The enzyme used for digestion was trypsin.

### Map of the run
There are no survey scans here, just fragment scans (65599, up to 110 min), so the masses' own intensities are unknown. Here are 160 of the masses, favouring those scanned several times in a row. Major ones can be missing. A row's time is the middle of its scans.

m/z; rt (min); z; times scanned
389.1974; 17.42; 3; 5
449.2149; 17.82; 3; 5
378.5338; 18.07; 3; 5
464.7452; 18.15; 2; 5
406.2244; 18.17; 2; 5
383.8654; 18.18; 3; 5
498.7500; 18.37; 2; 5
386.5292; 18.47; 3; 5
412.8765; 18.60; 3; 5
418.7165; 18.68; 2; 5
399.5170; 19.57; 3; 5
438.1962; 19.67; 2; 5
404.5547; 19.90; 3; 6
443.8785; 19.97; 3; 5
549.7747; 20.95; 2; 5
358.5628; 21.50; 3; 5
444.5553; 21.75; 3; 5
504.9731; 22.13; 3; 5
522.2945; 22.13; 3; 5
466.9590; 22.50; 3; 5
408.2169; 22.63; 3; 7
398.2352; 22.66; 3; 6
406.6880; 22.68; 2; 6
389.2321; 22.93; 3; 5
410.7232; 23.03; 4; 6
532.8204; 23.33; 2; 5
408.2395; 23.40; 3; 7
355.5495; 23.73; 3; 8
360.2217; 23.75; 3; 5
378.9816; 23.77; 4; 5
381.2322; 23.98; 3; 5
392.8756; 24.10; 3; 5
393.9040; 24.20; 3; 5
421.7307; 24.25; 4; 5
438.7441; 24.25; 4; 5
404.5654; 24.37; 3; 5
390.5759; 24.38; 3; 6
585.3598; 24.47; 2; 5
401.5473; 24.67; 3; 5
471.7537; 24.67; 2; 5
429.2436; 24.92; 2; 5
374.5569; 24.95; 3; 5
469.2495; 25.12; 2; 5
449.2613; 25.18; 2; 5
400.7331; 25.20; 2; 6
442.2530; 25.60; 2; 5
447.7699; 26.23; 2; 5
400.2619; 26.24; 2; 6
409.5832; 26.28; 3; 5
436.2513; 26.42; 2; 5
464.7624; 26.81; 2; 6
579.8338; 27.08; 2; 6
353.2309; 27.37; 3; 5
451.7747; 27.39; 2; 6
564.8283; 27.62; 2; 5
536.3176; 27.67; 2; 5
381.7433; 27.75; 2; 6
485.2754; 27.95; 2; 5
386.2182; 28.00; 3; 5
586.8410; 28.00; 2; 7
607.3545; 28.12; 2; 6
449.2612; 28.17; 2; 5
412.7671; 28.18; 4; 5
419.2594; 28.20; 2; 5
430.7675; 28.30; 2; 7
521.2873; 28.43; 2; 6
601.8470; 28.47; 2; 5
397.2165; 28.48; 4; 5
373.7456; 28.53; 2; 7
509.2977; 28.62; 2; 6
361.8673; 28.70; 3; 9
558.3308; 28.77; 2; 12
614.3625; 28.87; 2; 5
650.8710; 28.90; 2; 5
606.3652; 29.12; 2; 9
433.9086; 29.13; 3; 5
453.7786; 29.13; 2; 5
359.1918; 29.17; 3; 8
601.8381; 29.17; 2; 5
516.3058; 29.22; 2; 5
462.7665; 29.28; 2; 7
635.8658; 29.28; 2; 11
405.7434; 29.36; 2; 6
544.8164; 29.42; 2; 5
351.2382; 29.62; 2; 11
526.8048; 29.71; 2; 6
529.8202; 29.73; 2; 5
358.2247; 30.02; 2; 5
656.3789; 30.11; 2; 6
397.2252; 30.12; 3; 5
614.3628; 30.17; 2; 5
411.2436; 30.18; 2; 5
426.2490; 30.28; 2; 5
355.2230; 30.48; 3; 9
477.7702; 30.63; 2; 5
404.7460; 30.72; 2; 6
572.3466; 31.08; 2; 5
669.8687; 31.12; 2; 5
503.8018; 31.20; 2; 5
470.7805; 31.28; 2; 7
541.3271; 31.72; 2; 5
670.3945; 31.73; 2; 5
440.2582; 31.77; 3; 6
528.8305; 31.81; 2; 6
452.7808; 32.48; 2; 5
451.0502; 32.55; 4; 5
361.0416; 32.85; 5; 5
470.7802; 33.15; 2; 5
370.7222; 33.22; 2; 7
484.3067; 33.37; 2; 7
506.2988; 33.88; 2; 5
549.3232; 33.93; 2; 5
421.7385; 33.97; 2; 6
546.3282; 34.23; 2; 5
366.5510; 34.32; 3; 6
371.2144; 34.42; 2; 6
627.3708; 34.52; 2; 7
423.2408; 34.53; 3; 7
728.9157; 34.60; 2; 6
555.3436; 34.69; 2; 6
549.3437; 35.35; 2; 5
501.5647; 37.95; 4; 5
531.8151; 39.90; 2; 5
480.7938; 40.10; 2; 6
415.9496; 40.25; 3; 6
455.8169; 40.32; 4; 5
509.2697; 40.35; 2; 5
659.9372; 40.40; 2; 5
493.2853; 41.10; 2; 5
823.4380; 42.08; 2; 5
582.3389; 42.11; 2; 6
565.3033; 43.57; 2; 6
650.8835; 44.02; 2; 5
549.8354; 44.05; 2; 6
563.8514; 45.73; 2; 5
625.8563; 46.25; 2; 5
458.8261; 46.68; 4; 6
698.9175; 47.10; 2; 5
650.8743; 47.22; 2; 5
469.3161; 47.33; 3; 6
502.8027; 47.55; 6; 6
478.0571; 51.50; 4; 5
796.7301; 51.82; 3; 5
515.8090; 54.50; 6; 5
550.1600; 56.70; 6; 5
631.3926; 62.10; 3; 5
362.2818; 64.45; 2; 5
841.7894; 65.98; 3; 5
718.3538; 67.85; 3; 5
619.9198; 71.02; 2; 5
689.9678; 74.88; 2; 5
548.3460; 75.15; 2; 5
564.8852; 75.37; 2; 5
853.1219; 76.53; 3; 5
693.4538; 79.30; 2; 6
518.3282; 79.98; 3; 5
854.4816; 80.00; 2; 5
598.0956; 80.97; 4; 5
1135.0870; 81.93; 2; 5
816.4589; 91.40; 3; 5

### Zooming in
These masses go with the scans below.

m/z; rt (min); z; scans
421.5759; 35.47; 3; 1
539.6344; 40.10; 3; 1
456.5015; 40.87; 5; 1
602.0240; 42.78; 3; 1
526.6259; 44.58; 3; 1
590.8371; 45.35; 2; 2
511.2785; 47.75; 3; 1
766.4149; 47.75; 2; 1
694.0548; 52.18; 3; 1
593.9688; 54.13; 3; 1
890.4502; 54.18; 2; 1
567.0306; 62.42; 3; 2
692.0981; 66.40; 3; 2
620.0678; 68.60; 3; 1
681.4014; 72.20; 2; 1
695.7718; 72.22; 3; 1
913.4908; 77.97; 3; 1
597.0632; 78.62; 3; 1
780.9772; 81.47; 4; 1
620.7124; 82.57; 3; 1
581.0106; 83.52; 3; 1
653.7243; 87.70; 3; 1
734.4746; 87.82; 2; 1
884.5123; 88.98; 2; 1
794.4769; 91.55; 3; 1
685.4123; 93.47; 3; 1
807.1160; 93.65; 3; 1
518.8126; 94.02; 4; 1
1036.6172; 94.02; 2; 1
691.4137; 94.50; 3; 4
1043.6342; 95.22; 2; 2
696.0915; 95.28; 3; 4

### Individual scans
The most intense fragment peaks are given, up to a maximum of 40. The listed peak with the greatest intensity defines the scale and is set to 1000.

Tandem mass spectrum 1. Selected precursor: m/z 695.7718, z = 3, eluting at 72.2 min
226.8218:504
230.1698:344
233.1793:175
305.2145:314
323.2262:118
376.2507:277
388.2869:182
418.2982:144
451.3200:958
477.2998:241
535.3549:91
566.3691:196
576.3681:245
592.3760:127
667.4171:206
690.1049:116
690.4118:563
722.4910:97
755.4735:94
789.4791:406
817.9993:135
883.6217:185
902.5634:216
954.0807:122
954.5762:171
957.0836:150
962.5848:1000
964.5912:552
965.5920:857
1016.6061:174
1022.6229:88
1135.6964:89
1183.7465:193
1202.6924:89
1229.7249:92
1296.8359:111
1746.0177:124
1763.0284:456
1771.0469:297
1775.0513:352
Top candidate: (tmtpro)-ATVNVLNWK(tmtpro)K(tmtpro)
Confidence: 0.99
Fragment ions:
y1: 451.3200
b4: 690.4118
b5: 789.4791
cleaved tag: 305.2145
b1: 376.2507
b3: 576.3681
b2: 477.2998
b6: 902.5634
y4: 1183.7465
y2: 883.6217
b7: 1016.6061
b9(2+): 817.9993
y4(2+): 592.3760
y5: 1296.8359
y7(2+): 755.4735
y3(2+): 535.3549
b8: 1202.6924

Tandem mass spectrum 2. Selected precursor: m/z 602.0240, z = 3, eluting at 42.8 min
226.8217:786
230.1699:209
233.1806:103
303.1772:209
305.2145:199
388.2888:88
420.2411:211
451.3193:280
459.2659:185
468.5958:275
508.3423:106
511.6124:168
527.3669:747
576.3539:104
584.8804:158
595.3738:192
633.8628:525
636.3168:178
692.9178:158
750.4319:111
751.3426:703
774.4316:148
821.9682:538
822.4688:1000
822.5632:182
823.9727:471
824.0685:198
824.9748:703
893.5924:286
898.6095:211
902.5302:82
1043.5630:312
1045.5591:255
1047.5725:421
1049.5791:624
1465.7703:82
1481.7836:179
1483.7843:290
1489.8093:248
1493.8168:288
Top candidate: (tmtpro)-DSEN(deam)GIK(tmtpro)K(tmtpro)
Confidence: 0.95
Fragment ions:
y4(2+): 527.3669
b4: 751.3426
y1: 451.3193
b1: 420.2411
cleaved tag: 305.2145
b3: 636.3168
y5(2+): 584.8804
y7(2+): 692.9178
parent(2+): 902.5302

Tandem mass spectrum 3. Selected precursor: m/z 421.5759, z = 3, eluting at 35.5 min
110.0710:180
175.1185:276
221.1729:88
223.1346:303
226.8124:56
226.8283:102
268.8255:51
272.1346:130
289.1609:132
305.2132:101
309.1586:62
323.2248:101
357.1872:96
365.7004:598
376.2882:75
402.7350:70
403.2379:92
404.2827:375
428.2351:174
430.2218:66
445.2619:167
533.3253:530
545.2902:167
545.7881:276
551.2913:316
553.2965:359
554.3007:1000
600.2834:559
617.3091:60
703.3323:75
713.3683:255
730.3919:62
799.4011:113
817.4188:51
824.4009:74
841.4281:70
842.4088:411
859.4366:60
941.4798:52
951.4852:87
Top candidate: (tmtpro)-VEIGDRNR
Confidence: 0.99
Fragment ions:
y6(2+): 365.7004
y5-NH3: 600.2834
b2: 533.3253
y7-NH3: 842.4088
b1: 404.2827
y3(2+): 223.1346
y1: 175.1185
y6-NH3: 713.3683
y3-NH3: 428.2351
y3: 445.2619
y2: 289.1609
y2-NH3: 272.1346
cleaved tag: 305.2132
y6-NH3(2+): 357.1872
a1: 376.2882
y7-H2O: 841.4281
y7(2+): 430.2218
y5(2+): 309.1586
y6: 730.3919
y7: 859.4366
y5: 617.3091

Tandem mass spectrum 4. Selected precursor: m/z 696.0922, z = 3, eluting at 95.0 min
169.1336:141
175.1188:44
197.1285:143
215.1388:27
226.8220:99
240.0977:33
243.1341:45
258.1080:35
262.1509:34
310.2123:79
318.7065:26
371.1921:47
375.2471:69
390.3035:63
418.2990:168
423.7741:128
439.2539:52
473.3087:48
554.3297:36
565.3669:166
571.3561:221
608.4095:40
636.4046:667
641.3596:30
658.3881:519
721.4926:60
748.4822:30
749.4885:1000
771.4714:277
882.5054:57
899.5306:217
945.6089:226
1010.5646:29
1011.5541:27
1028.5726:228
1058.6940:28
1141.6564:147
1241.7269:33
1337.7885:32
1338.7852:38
Top candidate: (tmtpro)-IFALPVIEQISPVLSR
Confidence: 0.99
Fragment ions:
b4: 749.4885
b3: 636.4046
y6: 658.3881
y7: 771.4714
y9: 1028.5726
b6: 945.6089
y5: 571.3561
y8: 899.5306
b1: 418.2990
b2: 565.3669
y10: 1141.6564
int(PV): 197.1285
int(PV-CO): 169.1336
int(LPV): 310.2123
a1: 390.3035
a4: 721.4926
y8-NH3: 882.5054
int(PVIE): 439.2539
int(IEQ): 371.1921
int(IE): 243.1341
y1: 175.1188
a3: 608.4095
y12 iso1: 1338.7852
y5-NH3: 554.3297
int(EQ): 258.1080
y2: 262.1509
int(EQ-H2O): 240.0977
y12: 1337.7885
y6-NH3: 641.3596
y9-H2O: 1010.5646
b7: 1058.6940
y9-NH3: 1011.5541
int(IE-CO): 215.1388

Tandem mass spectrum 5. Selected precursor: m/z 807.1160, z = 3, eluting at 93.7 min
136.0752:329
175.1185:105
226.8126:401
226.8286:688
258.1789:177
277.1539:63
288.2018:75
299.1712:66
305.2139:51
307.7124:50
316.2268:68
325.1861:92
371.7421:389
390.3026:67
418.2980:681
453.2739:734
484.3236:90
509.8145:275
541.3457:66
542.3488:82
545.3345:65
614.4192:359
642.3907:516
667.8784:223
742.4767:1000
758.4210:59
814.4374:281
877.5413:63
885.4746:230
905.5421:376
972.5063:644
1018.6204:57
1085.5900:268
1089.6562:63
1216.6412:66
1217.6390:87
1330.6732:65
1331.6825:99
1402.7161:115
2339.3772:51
Top candidate: (tmtpro)-IPVQYLANMLSAGDTGPVLR
Confidence: 0.99
Fragment ions:
b4: 742.4767
b1: 418.2980
y10: 972.5063
y6: 642.3907
b5: 905.5421
b3: 614.4192
Y immonium: 136.0752
y8: 814.4374
y11: 1085.5900
y9: 885.4746
y1: 175.1185
y13 iso1: 1331.6825
int(PVQ): 325.1861
y4: 484.3236
y12 iso1: 1217.6390
y2: 288.2018
a1: 390.3026
y5: 541.3457
y12: 1216.6412
int(LAN): 299.1712
y13: 1330.6732
int(YL): 277.1539
b7: 1089.6562
a5: 877.5413
b6: 1018.6204
cleaved tag: 305.2139

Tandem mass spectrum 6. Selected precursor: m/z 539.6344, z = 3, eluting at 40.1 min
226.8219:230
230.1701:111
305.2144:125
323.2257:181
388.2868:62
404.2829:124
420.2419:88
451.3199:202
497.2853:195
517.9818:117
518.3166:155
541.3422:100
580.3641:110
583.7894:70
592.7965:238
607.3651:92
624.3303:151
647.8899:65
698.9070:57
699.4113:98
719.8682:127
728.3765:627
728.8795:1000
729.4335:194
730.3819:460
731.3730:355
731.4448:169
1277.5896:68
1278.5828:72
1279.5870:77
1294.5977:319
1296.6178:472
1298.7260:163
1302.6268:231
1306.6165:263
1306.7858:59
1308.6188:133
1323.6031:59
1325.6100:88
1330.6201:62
Top candidate: (tmtpro)-GFDREGAEK(tmtpro)
Confidence: 0.90
Fragment ions:
y1: 451.3199
y6(2+): 497.2853
b3: 624.3303
cleaved tag: 305.2144
y2: 580.3641
b8(2+): 583.7894

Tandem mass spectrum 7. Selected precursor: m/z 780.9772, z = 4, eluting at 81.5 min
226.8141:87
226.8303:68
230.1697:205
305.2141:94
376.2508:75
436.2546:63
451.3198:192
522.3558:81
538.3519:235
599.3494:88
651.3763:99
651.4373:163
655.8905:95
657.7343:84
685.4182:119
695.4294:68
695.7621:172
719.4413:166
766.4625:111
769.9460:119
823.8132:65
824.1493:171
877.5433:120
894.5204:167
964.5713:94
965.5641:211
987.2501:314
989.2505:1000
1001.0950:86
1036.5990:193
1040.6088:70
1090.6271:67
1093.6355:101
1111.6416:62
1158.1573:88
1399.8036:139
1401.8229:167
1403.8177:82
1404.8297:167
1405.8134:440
Top candidate: (tmtpro)-MNK(tmtpro)SQLIDK(tmtpro)IAAGADISK(tmtpro) isolated at M+1
Confidence: 0.90
Fragment ions:
y2: 538.3519
y7: 965.5641
y8: 1036.5990
y1: 451.3198
b10(3+) iso1: 695.7621
b15(3+) iso1: 824.1493
y6: 894.5204
y3: 651.4373
b8(2+): 769.9460
y4: 766.4625
b6(2+): 655.8905
cleaved tag: 305.2141
b5(2+): 599.3494
b9(3+): 657.7343
b10(3+): 695.4294
b15(3+): 823.8132
b1: 436.2546

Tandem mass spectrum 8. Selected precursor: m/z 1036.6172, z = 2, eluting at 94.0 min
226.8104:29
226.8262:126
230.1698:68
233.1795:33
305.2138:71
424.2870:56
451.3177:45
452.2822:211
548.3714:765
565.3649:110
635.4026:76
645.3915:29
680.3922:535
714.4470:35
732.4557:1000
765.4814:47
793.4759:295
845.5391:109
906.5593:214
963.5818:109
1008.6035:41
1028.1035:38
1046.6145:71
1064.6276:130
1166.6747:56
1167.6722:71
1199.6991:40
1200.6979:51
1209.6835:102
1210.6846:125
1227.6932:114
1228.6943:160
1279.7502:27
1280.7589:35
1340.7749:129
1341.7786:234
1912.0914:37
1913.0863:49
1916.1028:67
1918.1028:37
Top candidate: (tmtpro)-FLDILGTYIPSPK(tmtpro)
Confidence: 0.99
Fragment ions:
y4: 732.4557
y2: 548.3714
b3: 680.3922
b4: 793.4759
b5: 906.5593
b1: 452.2822
b8 iso1: 1228.6943
b7: 1064.6276
b9: 1340.7749
b8-H2O iso1: 1210.6846
b8: 1227.6932
b2: 565.3649
b6: 963.5818
y5: 845.5391
b8-H2O: 1209.6835
y3: 635.4026
b7-H2O: 1046.6145
cleaved tag: 305.2138
y8 iso1: 1167.6722
a1: 424.2870
y8: 1166.6747
a8 iso1: 1200.6979
a4: 765.4814
y1: 451.3177
y6: 1008.6035
a8: 1199.6991
parent-NH3(2+): 1028.1035
y9 iso1: 1280.7589
y4-H2O: 714.4470
y9: 1279.7502

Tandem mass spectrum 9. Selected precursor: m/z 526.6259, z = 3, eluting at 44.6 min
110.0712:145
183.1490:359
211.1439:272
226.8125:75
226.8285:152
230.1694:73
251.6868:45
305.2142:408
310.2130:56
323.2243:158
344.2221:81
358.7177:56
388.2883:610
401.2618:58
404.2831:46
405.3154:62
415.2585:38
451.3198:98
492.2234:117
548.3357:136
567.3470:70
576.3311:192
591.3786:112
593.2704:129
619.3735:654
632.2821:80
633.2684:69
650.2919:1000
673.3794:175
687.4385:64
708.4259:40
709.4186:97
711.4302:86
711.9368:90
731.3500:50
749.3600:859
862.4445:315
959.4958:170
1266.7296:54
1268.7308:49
Top candidate: ADK(tmtpro)PLVGTGMER
Confidence: 0.99
Fragment ions:
y6: 650.2919
y7: 749.3600
b3: 619.3735
cleaved tag: 305.2142
int(PL-CO): 183.1490
y8: 862.4445
int(PL): 211.1439
y9: 959.4958
int(DK(tmtpro)): 548.3357
y5: 593.2704
y4: 492.2234
a3: 591.3786
y6-H2O: 632.2821
y6-NH3: 633.2684
int(PLV): 310.2130
b4(2+): 358.7177
y7-H2O: 731.3500
b5(2+): 415.2585

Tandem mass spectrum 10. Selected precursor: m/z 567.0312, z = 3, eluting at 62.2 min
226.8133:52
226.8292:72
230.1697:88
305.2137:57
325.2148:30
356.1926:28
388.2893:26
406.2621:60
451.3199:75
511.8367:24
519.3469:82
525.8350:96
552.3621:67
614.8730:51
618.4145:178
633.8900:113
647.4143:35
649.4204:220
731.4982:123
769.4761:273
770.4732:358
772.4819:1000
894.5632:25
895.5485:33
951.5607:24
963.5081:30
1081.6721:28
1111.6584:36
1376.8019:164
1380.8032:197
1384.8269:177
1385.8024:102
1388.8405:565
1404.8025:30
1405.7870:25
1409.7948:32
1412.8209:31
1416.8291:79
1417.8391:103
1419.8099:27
Top candidate: (tmtpro)-TLVLYRPTK(tmtpro)
Confidence: 0.99
Fragment ions:
y3: 649.4204
b3: 618.4145
b4: 731.4982
b6(2+): 525.8350
b2: 519.3469
y1: 451.3199
y2: 552.3621
b1: 406.2621
cleaved tag: 305.2137
y8(2+): 647.4143
y3(2+): 325.2148
y6: 1081.6721
b5: 894.5632
y5-NH3: 951.5607

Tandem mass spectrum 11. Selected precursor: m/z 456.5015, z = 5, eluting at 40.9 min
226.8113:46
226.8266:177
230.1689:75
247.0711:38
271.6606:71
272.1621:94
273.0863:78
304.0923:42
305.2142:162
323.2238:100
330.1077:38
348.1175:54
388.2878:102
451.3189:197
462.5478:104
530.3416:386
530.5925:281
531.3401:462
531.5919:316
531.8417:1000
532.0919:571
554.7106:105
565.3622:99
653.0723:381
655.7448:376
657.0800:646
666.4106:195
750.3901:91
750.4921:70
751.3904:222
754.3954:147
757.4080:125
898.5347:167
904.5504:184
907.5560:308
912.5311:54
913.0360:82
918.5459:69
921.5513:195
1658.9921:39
Top candidate: unknown

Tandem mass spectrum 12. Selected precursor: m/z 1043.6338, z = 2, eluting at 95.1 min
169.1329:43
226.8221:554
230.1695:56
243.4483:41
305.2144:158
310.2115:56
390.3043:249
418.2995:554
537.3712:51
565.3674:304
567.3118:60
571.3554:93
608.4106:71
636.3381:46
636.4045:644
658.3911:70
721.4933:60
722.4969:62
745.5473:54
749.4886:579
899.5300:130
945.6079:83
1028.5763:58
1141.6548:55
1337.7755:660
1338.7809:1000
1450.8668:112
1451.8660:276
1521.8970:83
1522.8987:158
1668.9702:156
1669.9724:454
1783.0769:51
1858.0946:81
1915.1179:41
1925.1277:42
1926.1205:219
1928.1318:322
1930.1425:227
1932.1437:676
Same neutral mass as scan 4, at another charge and at about the same time. Shared peaks include scan 4's b4, b6, y5, y6, y8, y9, y10 and y12.
Top candidate: (tmtpro)-IFALPVIEQISPVLSR
Confidence: 0.99
Fragment ions:
y12 iso1: 1338.7809
y12: 1337.7755
b3: 636.4045
b4: 749.4886
b1: 418.2995
b2: 565.3674
a1: 390.3043
cleaved tag: 305.2144
y15: 1668.9702
y8: 899.5300
y13: 1450.8668
y5: 571.3554
y14: 1521.8970
b6: 945.6079
a3: 608.4106
y6: 658.3911
int(PVIEQ): 567.3118
a4: 721.4933
y9: 1028.5763
int(LPV): 310.2115
y10: 1141.6548
a2: 537.3712

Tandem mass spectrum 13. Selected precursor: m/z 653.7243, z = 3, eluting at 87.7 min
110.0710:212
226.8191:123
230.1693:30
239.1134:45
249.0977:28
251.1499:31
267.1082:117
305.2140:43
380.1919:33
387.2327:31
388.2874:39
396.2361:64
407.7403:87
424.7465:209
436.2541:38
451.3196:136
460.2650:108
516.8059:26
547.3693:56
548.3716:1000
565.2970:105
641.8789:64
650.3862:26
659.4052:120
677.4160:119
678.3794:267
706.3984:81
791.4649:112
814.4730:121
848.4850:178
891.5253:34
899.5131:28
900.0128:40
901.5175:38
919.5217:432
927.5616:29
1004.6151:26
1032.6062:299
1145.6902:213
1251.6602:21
Top candidate: (tmtpro)-MEIIGALLHEPK(tmtpro)
Confidence: 0.99
Fragment ions:
y2: 548.3716
b6: 919.5217
b7: 1032.6062
b3: 678.3794
b8: 1145.6902
H immonium: 110.0710
b5: 848.4850
y1: 451.3196
y4: 814.4730
y3-H2O: 659.4052
y3: 677.4160
int(HE): 267.1082
b4: 791.4649
b2: 565.2970
y4(2+): 407.7403
b10(2+): 706.3984
b9(2+): 641.8789
int(HE-CO): 239.1134
cleaved tag: 305.2140
b1: 436.2541
b6-H2O: 901.5175
a6: 891.5253
int(LHE): 380.1919
int(LH): 251.1499
y5: 927.5616
int(HE-H2O): 249.0977
a7: 1004.6151
a3: 650.3862

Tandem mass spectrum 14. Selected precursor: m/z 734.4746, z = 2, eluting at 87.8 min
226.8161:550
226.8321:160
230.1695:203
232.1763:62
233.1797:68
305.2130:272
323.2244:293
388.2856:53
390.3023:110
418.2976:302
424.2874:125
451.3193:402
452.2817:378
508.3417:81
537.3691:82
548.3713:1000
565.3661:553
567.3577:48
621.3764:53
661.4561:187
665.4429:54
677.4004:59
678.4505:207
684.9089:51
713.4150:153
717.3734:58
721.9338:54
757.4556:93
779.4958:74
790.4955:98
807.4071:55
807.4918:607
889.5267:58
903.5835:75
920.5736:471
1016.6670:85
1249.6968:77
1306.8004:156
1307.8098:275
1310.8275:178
Top candidate: (tmtpro)-FLLELPK(tmtpro)
Confidence: 0.85
Competing matches: (tmtpro)-FLLEIPK(tmtpro) - 0.10
Fragment ions, assuming the first:
y2: 548.3713
b4: 807.4918
b2: 565.3661
b5: 920.5736
y1: 451.3193
b1: 452.2817
cleaved tag: 305.2130
b3: 678.4505
y3: 661.4561
a1: 424.2874
y4: 790.4955
y6: 1016.6670
a2: 537.3691
y5: 903.5835
a4: 779.4958

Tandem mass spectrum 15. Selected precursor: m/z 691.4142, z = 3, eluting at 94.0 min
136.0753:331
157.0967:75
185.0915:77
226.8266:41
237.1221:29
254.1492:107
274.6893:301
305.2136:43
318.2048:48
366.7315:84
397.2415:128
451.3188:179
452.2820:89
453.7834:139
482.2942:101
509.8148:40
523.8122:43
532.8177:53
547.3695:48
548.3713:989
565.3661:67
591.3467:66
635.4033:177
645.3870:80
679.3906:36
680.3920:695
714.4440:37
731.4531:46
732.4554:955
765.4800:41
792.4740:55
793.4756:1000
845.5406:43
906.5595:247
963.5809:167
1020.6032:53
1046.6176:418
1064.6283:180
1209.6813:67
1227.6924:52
The same neutral mass as scan 8, in a different charge state and at about the same time. Shared peaks include that scan's b6, b7, b8, y1, y2, y3, y4 and y5.
Top candidate: (tmtpro)-FLDILGTYIPSPK(tmtpro)
Confidence: 0.99
Fragment ions:
b4: 793.4756
y2: 548.3713
y4: 732.4554
b3: 680.3920
b7-H2O: 1046.6176
Y immonium: 136.0753
y2(2+): 274.6893
b5: 906.5595
b7: 1064.6283
y1: 451.3188
y3: 635.4033
b6: 963.5809
b1: 452.2820
y4(2+): 366.7315
int(PS): 185.0915
int(PS-CO): 157.0967
b2: 565.3661
b8-H2O: 1209.6813
b8: 1227.6924
y3(2+): 318.2048
cleaved tag: 305.2136
y5: 845.5406
a4: 765.4800
y4-H2O: 714.4440

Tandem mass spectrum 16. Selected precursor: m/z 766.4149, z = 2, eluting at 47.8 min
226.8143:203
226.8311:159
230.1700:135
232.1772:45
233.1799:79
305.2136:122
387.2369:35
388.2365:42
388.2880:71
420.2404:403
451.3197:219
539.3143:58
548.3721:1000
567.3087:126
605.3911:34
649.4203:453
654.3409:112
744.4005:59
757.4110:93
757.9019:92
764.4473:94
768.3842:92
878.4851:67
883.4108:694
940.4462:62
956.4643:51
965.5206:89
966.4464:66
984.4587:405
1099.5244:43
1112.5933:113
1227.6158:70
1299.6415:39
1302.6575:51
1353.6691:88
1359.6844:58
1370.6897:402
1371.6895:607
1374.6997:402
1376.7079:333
Top candidate: (tmtpro)-DFSNDTPK(tmtpro)
Confidence: 0.99
Fragment ions:
y2: 548.3721
b5: 883.4108
y3: 649.4203
b6: 984.4587
b1: 420.2404
y1: 451.3197
b2: 567.3087
cleaved tag: 305.2136
y7: 1112.5933
b3: 654.3409
y4: 764.4473
parent-H2O(2+): 757.4110
b4: 768.3842
parent-NH3(2+): 757.9019
y6: 965.5206
y5: 878.4851
b6-H2O: 966.4464
a2: 539.3143
a6: 956.4643

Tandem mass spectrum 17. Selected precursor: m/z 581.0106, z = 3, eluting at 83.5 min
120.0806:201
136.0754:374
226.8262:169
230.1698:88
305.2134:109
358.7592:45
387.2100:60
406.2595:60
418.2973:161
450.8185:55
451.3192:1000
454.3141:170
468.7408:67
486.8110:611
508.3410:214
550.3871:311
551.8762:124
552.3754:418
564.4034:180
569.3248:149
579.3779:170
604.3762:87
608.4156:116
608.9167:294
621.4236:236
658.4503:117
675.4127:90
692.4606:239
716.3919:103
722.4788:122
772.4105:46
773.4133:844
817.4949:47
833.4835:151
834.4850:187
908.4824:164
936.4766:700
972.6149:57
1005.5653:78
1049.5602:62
Top candidate: (tmtpro)-TYFGYLAAVK(tmtpro)
Confidence: 0.99
Fragment ions:
y1: 451.3192
b4: 773.4133
b5: 936.4766
Y immonium: 136.0754
y2: 550.3871
y4: 692.4606
y3: 621.4236
F immonium: 120.0806
a5: 908.4824
b2: 569.3248
cleaved tag: 305.2134
b3: 716.3919
b6: 1049.5602
b1: 406.2595

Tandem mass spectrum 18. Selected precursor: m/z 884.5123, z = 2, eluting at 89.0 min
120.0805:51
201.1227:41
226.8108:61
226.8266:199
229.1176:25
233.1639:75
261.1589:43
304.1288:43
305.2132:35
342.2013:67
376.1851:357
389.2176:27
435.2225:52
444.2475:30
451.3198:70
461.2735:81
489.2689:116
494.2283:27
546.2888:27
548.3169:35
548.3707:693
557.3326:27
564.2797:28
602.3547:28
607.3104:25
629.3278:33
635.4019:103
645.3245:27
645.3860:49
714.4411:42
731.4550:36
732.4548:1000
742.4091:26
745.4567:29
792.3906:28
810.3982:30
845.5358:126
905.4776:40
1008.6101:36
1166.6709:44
Against scan 8, this peptide measures about 304.21 Da lighter. The peaks in common include that scan's y1, y2, y3, y4, y5, y6 and y8. Shifted by that mass: that scan's b2 to 261.1589, b3 to 376.1851, b4 to 489.2689, b5 to 602.3547.
Top candidate: FLDILGTYIPSPK(tmtpro)
Confidence: 0.99
Fragment ions:
y4: 732.4548
y2: 548.3707
b3: 376.1851
y5: 845.5358
b4: 489.2689
y3: 635.4019
a4: 461.2735
a2: 233.1639
y1: 451.3198
int(LDI): 342.2013
int(LGTY): 435.2225
F immonium: 120.0805
y8: 1166.6709
b2: 261.1589
y4-H2O: 714.4411
int(LD-CO): 201.1227
b8-H2O: 905.4776
y6: 1008.6101
cleaved tag: 305.2132
b5: 602.3547
b7-H2O: 742.4091
int(LD): 229.1176

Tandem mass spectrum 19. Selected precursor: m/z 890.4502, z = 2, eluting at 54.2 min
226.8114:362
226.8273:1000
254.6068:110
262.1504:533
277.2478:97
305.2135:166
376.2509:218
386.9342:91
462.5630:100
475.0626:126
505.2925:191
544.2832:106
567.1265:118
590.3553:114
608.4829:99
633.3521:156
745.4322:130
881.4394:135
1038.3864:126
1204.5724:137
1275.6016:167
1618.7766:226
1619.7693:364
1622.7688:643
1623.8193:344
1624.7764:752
Top candidate: (tmtpro)-AEAGWQQLQSDSR
Confidence: 0.90
Fragment ions:
y2: 262.1504
b1: 376.2509
b2: 505.2925
y11: 1275.6016
cleaved tag: 305.2135
b4: 633.3521
y10: 1204.5724
parent-H2O(2+): 881.4394

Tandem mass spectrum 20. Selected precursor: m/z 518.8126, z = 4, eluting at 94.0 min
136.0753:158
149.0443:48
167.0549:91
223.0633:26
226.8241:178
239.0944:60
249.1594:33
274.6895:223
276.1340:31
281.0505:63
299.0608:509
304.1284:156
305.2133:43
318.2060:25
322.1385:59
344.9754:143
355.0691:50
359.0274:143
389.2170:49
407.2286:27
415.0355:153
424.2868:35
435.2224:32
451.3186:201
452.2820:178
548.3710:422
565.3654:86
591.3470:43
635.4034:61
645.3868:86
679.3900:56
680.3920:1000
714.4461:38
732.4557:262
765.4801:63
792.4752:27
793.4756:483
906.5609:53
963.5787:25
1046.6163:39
The same neutral mass as scan 15, at another charge and at about the same time. Shared peaks include scan 15's b5, b6, y1, y2, y2(2+), y3, y3(2+) and y4.
Top candidate: (tmtpro)-FLDILGTYIPSPK(tmtpro)
Confidence: 0.99
Fragment ions:
b3: 680.3920
b4: 793.4756
y2: 548.3710
y4: 732.4557
y2(2+): 274.6895
y1: 451.3186
b1: 452.2820
Y immonium: 136.0753
int(GTY-H2O): 304.1284
b2: 565.3654
a4: 765.4801
y3: 635.4034
int(GTY): 322.1385
b5: 906.5609
cleaved tag: 305.2133
b7-H2O: 1046.6163
y4-H2O: 714.4461
a1: 424.2868
int(LGTY): 435.2224
y3(2+): 318.2060
b6: 963.5787

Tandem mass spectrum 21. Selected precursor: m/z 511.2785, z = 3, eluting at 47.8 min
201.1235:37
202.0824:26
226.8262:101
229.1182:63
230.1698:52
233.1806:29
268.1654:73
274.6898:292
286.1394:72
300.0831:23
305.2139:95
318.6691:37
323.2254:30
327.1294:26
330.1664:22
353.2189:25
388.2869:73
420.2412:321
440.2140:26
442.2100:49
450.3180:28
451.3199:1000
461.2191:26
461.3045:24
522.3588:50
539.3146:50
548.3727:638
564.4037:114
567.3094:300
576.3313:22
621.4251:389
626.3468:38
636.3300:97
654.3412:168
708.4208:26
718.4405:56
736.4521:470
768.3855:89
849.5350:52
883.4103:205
The same neutral mass as scan 16, in a different charge state and at about the same time. The peaks in common include scan 16's b1, b2, b3, b4, b5, y1 and y2.
Top candidate: (tmtpro)-DFSNDTPK(tmtpro)
Confidence: 0.99
Fragment ions:
y1: 451.3199
y2: 548.3727
b1: 420.2412
b2: 567.3094
y2(2+): 274.6898
b5: 883.4103
b3: 654.3412
b3-H2O: 636.3300
cleaved tag: 305.2139
b4: 768.3855
a2: 539.3146
a3: 626.3468
int(SN): 202.0824

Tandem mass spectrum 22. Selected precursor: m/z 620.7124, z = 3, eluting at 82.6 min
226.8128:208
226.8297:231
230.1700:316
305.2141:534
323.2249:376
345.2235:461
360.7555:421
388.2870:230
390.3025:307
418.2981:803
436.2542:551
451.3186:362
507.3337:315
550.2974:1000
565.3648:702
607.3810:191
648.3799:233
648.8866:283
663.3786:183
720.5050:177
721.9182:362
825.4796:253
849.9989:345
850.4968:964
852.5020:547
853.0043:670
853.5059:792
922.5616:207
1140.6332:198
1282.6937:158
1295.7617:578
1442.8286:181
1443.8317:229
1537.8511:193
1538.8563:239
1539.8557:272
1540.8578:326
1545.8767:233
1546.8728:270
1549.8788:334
Top candidate: (tmtpro)-IFPYISDLK(tmtpro)R
Confidence: 0.99
Fragment ions:
b1: 418.2981
b2: 565.3648
y8: 1295.7617
cleaved tag: 305.2141
y3(2+): 360.7555
y9(2+): 721.9182
a1: 390.3025
y8(2+) iso1: 648.8866
b4: 825.4796
y8(2+): 648.3799
y9 iso1: 1443.8317
y5: 922.5616
b7: 1140.6332
y9: 1442.8286
y3: 720.5050

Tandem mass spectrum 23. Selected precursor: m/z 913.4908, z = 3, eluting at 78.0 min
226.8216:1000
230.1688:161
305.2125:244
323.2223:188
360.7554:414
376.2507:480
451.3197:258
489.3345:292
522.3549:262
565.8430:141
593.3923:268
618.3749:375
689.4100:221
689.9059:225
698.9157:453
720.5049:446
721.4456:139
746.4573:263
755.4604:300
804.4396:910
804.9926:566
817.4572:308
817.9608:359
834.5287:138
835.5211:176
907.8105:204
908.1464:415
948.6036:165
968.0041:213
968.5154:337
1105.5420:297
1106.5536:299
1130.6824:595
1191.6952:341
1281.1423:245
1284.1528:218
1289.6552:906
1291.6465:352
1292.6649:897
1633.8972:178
Top candidate: (tmtpro)-ALEADWDSQNINELDK(tmtpro)LR
Confidence: 0.99
Fragment ions:
b5: 804.4396
b1: 376.2507
y3: 720.5049
parent-NH3(3+) iso1: 908.1464
y3(2+): 360.7554
b3: 618.3749
y11(2+) iso1: 817.9608
y7: 1191.6952
y11(2+): 817.4572
b7 iso1: 1106.5536
b7: 1105.5420
b2: 489.3345
cleaved tag: 305.2125
b4: 689.4100
y13(2+): 968.0041
parent-NH3(3+): 907.8105
y11: 1633.8972
y4: 835.5211
y5: 948.6036

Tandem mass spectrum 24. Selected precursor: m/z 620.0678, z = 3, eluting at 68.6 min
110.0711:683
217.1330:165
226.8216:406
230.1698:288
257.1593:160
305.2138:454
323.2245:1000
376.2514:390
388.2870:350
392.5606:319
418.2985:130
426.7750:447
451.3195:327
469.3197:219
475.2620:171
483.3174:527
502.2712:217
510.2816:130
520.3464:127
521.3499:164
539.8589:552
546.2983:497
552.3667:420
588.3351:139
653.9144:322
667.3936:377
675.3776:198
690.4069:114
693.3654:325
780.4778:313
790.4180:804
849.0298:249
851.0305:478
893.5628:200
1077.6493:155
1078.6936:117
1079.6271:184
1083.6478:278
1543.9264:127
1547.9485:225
Top candidate: (tmtpro)-N(deam)K(tmtpro)ILLSEK(tmtpro)
Confidence: 0.98
Fragment ions:
b4(2+): 539.8589
b3(2+): 483.3174
cleaved tag: 305.2138
b2(2+): 426.7750
y3: 667.3936
y1: 451.3195
y4: 780.4778
y5: 893.5628

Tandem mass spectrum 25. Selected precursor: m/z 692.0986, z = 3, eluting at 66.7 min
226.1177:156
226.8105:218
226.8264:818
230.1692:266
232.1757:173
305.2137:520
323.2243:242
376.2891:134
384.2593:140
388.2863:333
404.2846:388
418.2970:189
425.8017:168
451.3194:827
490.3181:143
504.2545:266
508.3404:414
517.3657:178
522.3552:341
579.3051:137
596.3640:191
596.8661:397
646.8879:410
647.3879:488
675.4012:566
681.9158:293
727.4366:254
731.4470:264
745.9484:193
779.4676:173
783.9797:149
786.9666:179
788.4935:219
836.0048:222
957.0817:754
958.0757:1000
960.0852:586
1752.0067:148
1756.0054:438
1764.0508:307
Top candidate: (tmtpro)-VIFNK(tmtpro)ENIGK(tmtpro)
Confidence: 0.75
Fragment ions:
y1: 451.3194
cleaved tag: 305.2137
y2: 508.3404
b1: 404.2846
b7(2+): 727.4366
y9(2+): 836.0048
b2: 517.3657
y8(2+): 779.4676
b8(2+): 783.9797
a1: 376.2891

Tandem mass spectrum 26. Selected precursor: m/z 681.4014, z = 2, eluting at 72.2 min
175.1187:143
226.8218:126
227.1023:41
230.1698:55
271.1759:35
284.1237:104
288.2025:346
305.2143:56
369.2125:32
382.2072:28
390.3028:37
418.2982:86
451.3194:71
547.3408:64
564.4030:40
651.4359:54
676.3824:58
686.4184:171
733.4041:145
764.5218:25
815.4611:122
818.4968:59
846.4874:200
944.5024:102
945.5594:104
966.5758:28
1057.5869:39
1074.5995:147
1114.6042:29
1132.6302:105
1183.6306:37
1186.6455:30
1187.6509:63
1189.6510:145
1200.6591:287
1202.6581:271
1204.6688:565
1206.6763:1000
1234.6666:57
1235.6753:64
Top candidate: (tmtpro)-LEEGLVELR
Confidence: 0.99
Fragment ions:
y2: 288.2025
b5: 846.4874
y6: 686.4184
b7: 1074.5995
b4: 733.4041
y1: 175.1187
y7: 815.4611
b6: 945.5594
y8: 944.5024
b1: 418.2982
b2: 547.3408
a5: 818.4968
b3: 676.3824
cleaved tag: 305.2143
a1: 390.3028
y2-NH3: 271.1759

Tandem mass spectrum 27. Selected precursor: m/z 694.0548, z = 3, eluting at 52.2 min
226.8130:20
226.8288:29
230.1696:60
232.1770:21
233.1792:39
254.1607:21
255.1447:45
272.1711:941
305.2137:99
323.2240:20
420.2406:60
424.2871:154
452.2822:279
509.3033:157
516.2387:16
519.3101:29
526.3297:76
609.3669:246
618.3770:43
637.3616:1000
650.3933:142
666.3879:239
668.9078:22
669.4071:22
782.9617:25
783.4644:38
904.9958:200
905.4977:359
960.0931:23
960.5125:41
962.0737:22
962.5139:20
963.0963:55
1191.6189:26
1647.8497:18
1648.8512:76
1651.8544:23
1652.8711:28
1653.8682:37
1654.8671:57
Top candidate: (tmtpro)-DVVSAQK(tmtpro)LDEDPR
Confidence: 0.99
Fragment ions:
y2: 272.1711
b11(2+) iso1: 905.4977
b11(2+): 904.9958
cleaved tag: 305.2137
b1: 420.2406
y2-NH3: 255.1447
b3: 618.3770
b9(2+) iso1: 783.4644
b2: 519.3101
b9(2+): 782.9617
b7(2+) iso1: 669.4071
b7(2+): 668.9078
y2-H2O: 254.1607
y4: 516.2387

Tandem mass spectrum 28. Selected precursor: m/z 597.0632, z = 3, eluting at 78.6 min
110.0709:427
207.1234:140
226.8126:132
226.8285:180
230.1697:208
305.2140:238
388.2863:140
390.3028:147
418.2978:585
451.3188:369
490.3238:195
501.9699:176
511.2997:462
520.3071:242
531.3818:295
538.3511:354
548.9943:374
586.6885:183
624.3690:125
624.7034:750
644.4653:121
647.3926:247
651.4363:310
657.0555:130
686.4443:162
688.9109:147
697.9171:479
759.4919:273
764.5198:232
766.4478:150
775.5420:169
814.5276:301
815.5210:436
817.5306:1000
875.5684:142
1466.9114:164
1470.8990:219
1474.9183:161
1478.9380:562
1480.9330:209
Top candidate: (tmtpro)-LIIDFK(tmtpro)K(tmtpro)
Confidence: 0.98
Fragment ions:
b1: 418.2978
y1: 451.3188
b2: 531.3818
b4: 759.4919
cleaved tag: 305.2140
y6(2+): 686.4443
a1: 390.3028
b3: 644.4653

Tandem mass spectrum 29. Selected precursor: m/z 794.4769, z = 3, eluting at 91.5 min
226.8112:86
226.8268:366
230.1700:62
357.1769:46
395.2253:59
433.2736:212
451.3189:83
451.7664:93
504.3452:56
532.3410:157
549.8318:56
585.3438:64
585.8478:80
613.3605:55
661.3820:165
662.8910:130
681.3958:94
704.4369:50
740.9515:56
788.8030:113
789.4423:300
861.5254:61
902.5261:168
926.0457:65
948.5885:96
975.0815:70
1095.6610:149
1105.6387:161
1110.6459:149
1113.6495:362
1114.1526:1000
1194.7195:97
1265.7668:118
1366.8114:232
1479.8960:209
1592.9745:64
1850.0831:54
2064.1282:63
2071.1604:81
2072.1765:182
Top candidate: (tmtpro)-QVEQILTAVFNINK(tmtpro)R
Confidence: 0.99
Fragment ions:
b4: 789.4423
y9: 1366.8114
b1: 433.2736
y10: 1479.8960
b5: 902.5261
b3: 661.3820
b2: 532.3410
y6: 1095.6610
y8: 1265.7668
parent-NH3(3+): 788.8030
y7: 1194.7195
y5: 948.5885
y14(2+): 975.0815
y11: 1592.9745
a2: 504.3452
y13: 1850.0831
y3-NH3: 704.4369
int(VEQ): 357.1769

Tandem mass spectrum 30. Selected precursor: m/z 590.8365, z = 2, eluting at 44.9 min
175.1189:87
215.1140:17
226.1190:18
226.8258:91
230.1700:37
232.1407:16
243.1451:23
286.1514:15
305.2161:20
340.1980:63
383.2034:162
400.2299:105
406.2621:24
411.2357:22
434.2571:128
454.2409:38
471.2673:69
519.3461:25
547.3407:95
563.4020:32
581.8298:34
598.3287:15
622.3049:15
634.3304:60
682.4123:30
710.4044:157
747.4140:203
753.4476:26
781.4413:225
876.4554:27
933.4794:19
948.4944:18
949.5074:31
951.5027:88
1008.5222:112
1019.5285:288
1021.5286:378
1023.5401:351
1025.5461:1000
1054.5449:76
Top candidate: (tmtpro)-EIYAPAGR
Confidence: 0.99
Fragment ions:
b4: 781.4413
y7: 747.4140
y4-NH3: 383.2034
b3: 710.4044
b1: 434.2571
y4: 400.2299
b2: 547.3407
y1: 175.1189
y5: 471.2673
y6: 634.3304
y5-NH3: 454.2409
parent-H2O(2+): 581.8298
a3: 682.4123
a4: 753.4476
a2: 519.3461
a1: 406.2621
cleaved tag: 305.2161
int(PAG): 226.1190
y2-NH3: 215.1140
y2: 232.1407
y3-NH3: 286.1514

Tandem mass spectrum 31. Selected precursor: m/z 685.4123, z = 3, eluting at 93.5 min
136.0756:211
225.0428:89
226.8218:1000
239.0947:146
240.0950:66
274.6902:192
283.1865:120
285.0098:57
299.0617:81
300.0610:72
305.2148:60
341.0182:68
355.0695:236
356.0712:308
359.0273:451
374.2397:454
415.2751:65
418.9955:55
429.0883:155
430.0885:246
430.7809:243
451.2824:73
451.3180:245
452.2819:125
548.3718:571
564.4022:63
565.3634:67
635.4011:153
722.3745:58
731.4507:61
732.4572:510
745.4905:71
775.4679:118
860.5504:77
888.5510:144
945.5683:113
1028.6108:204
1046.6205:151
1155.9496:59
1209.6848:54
Relative to scan 8, this peptide measures about 18.00 Da lighter. The peaks in common include scan 8's b1, b2, y1, y2, y3 and y4. Shifted by that mass: that scan's b4 to 775.4679, b5 to 888.5510, b6 to 945.5683, b7 to 1046.6205, b8 to 1209.6848.
Top candidate: (tmtpro)-FLD(-h2o)ILGTYIPSPK(tmtpro)
Confidence: 0.90
Fragment ions:
y2: 548.3718
y4: 732.4572
y1: 451.3180
Y immonium: 136.0756
b7-H2O: 1028.6108
y2(2+): 274.6902
y3: 635.4011
b7: 1046.6205
b5: 888.5510
b1: 452.2819
b4: 775.4679
b6: 945.5683
a5: 860.5504
b2: 565.3634
cleaved tag: 305.2148
b8: 1209.6848

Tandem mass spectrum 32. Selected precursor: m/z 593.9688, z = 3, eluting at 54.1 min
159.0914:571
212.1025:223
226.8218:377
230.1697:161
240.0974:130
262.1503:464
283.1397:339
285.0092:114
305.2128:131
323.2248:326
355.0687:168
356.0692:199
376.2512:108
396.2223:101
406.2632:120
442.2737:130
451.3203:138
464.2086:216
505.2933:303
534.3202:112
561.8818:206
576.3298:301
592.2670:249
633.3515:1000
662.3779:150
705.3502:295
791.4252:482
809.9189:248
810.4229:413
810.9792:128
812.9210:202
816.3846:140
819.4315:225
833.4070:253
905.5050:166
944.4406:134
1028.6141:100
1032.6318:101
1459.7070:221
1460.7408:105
Same neutral mass as scan 19, in a different charge state and at about the same time. Recurring here: that scan's b1, b2, b4 and y2.
Top candidate: (tmtpro)-AEAGWQQLQSDSR
Confidence: 0.99
Fragment ions:
b4: 633.3515
W immonium: 159.0914
y2: 262.1503
b2: 505.2933
b3: 576.3298
y6: 705.3502
y7: 833.4070
y5: 592.2670
b5: 819.4315
y4: 464.2086
y7-NH3: 816.3846
y8-NH3: 944.4406
cleaved tag: 305.2128
b1: 376.2512

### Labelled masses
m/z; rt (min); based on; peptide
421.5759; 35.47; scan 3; (tmtpro)-VEIGDRNR
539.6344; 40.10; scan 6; (tmtpro)-GFDREGAEK(tmtpro)
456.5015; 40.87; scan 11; not assigned
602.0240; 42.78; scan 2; (tmtpro)-DSEN(deam)GIK(tmtpro)K(tmtpro)
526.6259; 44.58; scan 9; ADK(tmtpro)PLVGTGMER
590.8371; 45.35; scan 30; (tmtpro)-EIYAPAGR
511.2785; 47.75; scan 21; (tmtpro)-DFSNDTPK(tmtpro)
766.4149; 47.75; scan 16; (tmtpro)-DFSNDTPK(tmtpro)
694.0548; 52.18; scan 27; (tmtpro)-DVVSAQK(tmtpro)LDEDPR
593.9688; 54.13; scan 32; (tmtpro)-AEAGWQQLQSDSR
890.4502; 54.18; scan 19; (tmtpro)-AEAGWQQLQSDSR
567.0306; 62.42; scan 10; (tmtpro)-TLVLYRPTK(tmtpro)
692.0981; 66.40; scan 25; (tmtpro)-VIFNK(tmtpro)ENIGK(tmtpro) (uncertain)
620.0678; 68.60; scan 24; (tmtpro)-N(deam)K(tmtpro)ILLSEK(tmtpro)
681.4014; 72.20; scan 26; (tmtpro)-LEEGLVELR
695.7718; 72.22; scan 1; (tmtpro)-ATVNVLNWK(tmtpro)K(tmtpro)
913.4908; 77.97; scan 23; (tmtpro)-ALEADWDSQNINELDK(tmtpro)LR
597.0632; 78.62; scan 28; (tmtpro)-LIIDFK(tmtpro)K(tmtpro)
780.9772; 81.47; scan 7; (tmtpro)-MNK(tmtpro)SQLIDK(tmtpro)IAAGADISK(tmtpro) isolated at M+1
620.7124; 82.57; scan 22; (tmtpro)-IFPYISDLK(tmtpro)R
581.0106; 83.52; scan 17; (tmtpro)-TYFGYLAAVK(tmtpro)
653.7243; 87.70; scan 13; (tmtpro)-MEIIGALLHEPK(tmtpro)
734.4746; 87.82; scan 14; (tmtpro)-FLLELPK(tmtpro)
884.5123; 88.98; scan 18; FLDILGTYIPSPK(tmtpro)
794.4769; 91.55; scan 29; (tmtpro)-QVEQILTAVFNINK(tmtpro)R
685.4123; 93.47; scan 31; (tmtpro)-FLD(-h2o)ILGTYIPSPK(tmtpro)
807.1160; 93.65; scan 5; (tmtpro)-IPVQYLANMLSAGDTGPVLR
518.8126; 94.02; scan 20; (tmtpro)-FLDILGTYIPSPK(tmtpro)
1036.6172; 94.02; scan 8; (tmtpro)-FLDILGTYIPSPK(tmtpro)
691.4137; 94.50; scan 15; (tmtpro)-FLDILGTYIPSPK(tmtpro)
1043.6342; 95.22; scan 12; (tmtpro)-IFALPVIEQISPVLSR
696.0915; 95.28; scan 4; (tmtpro)-IFALPVIEQISPVLSR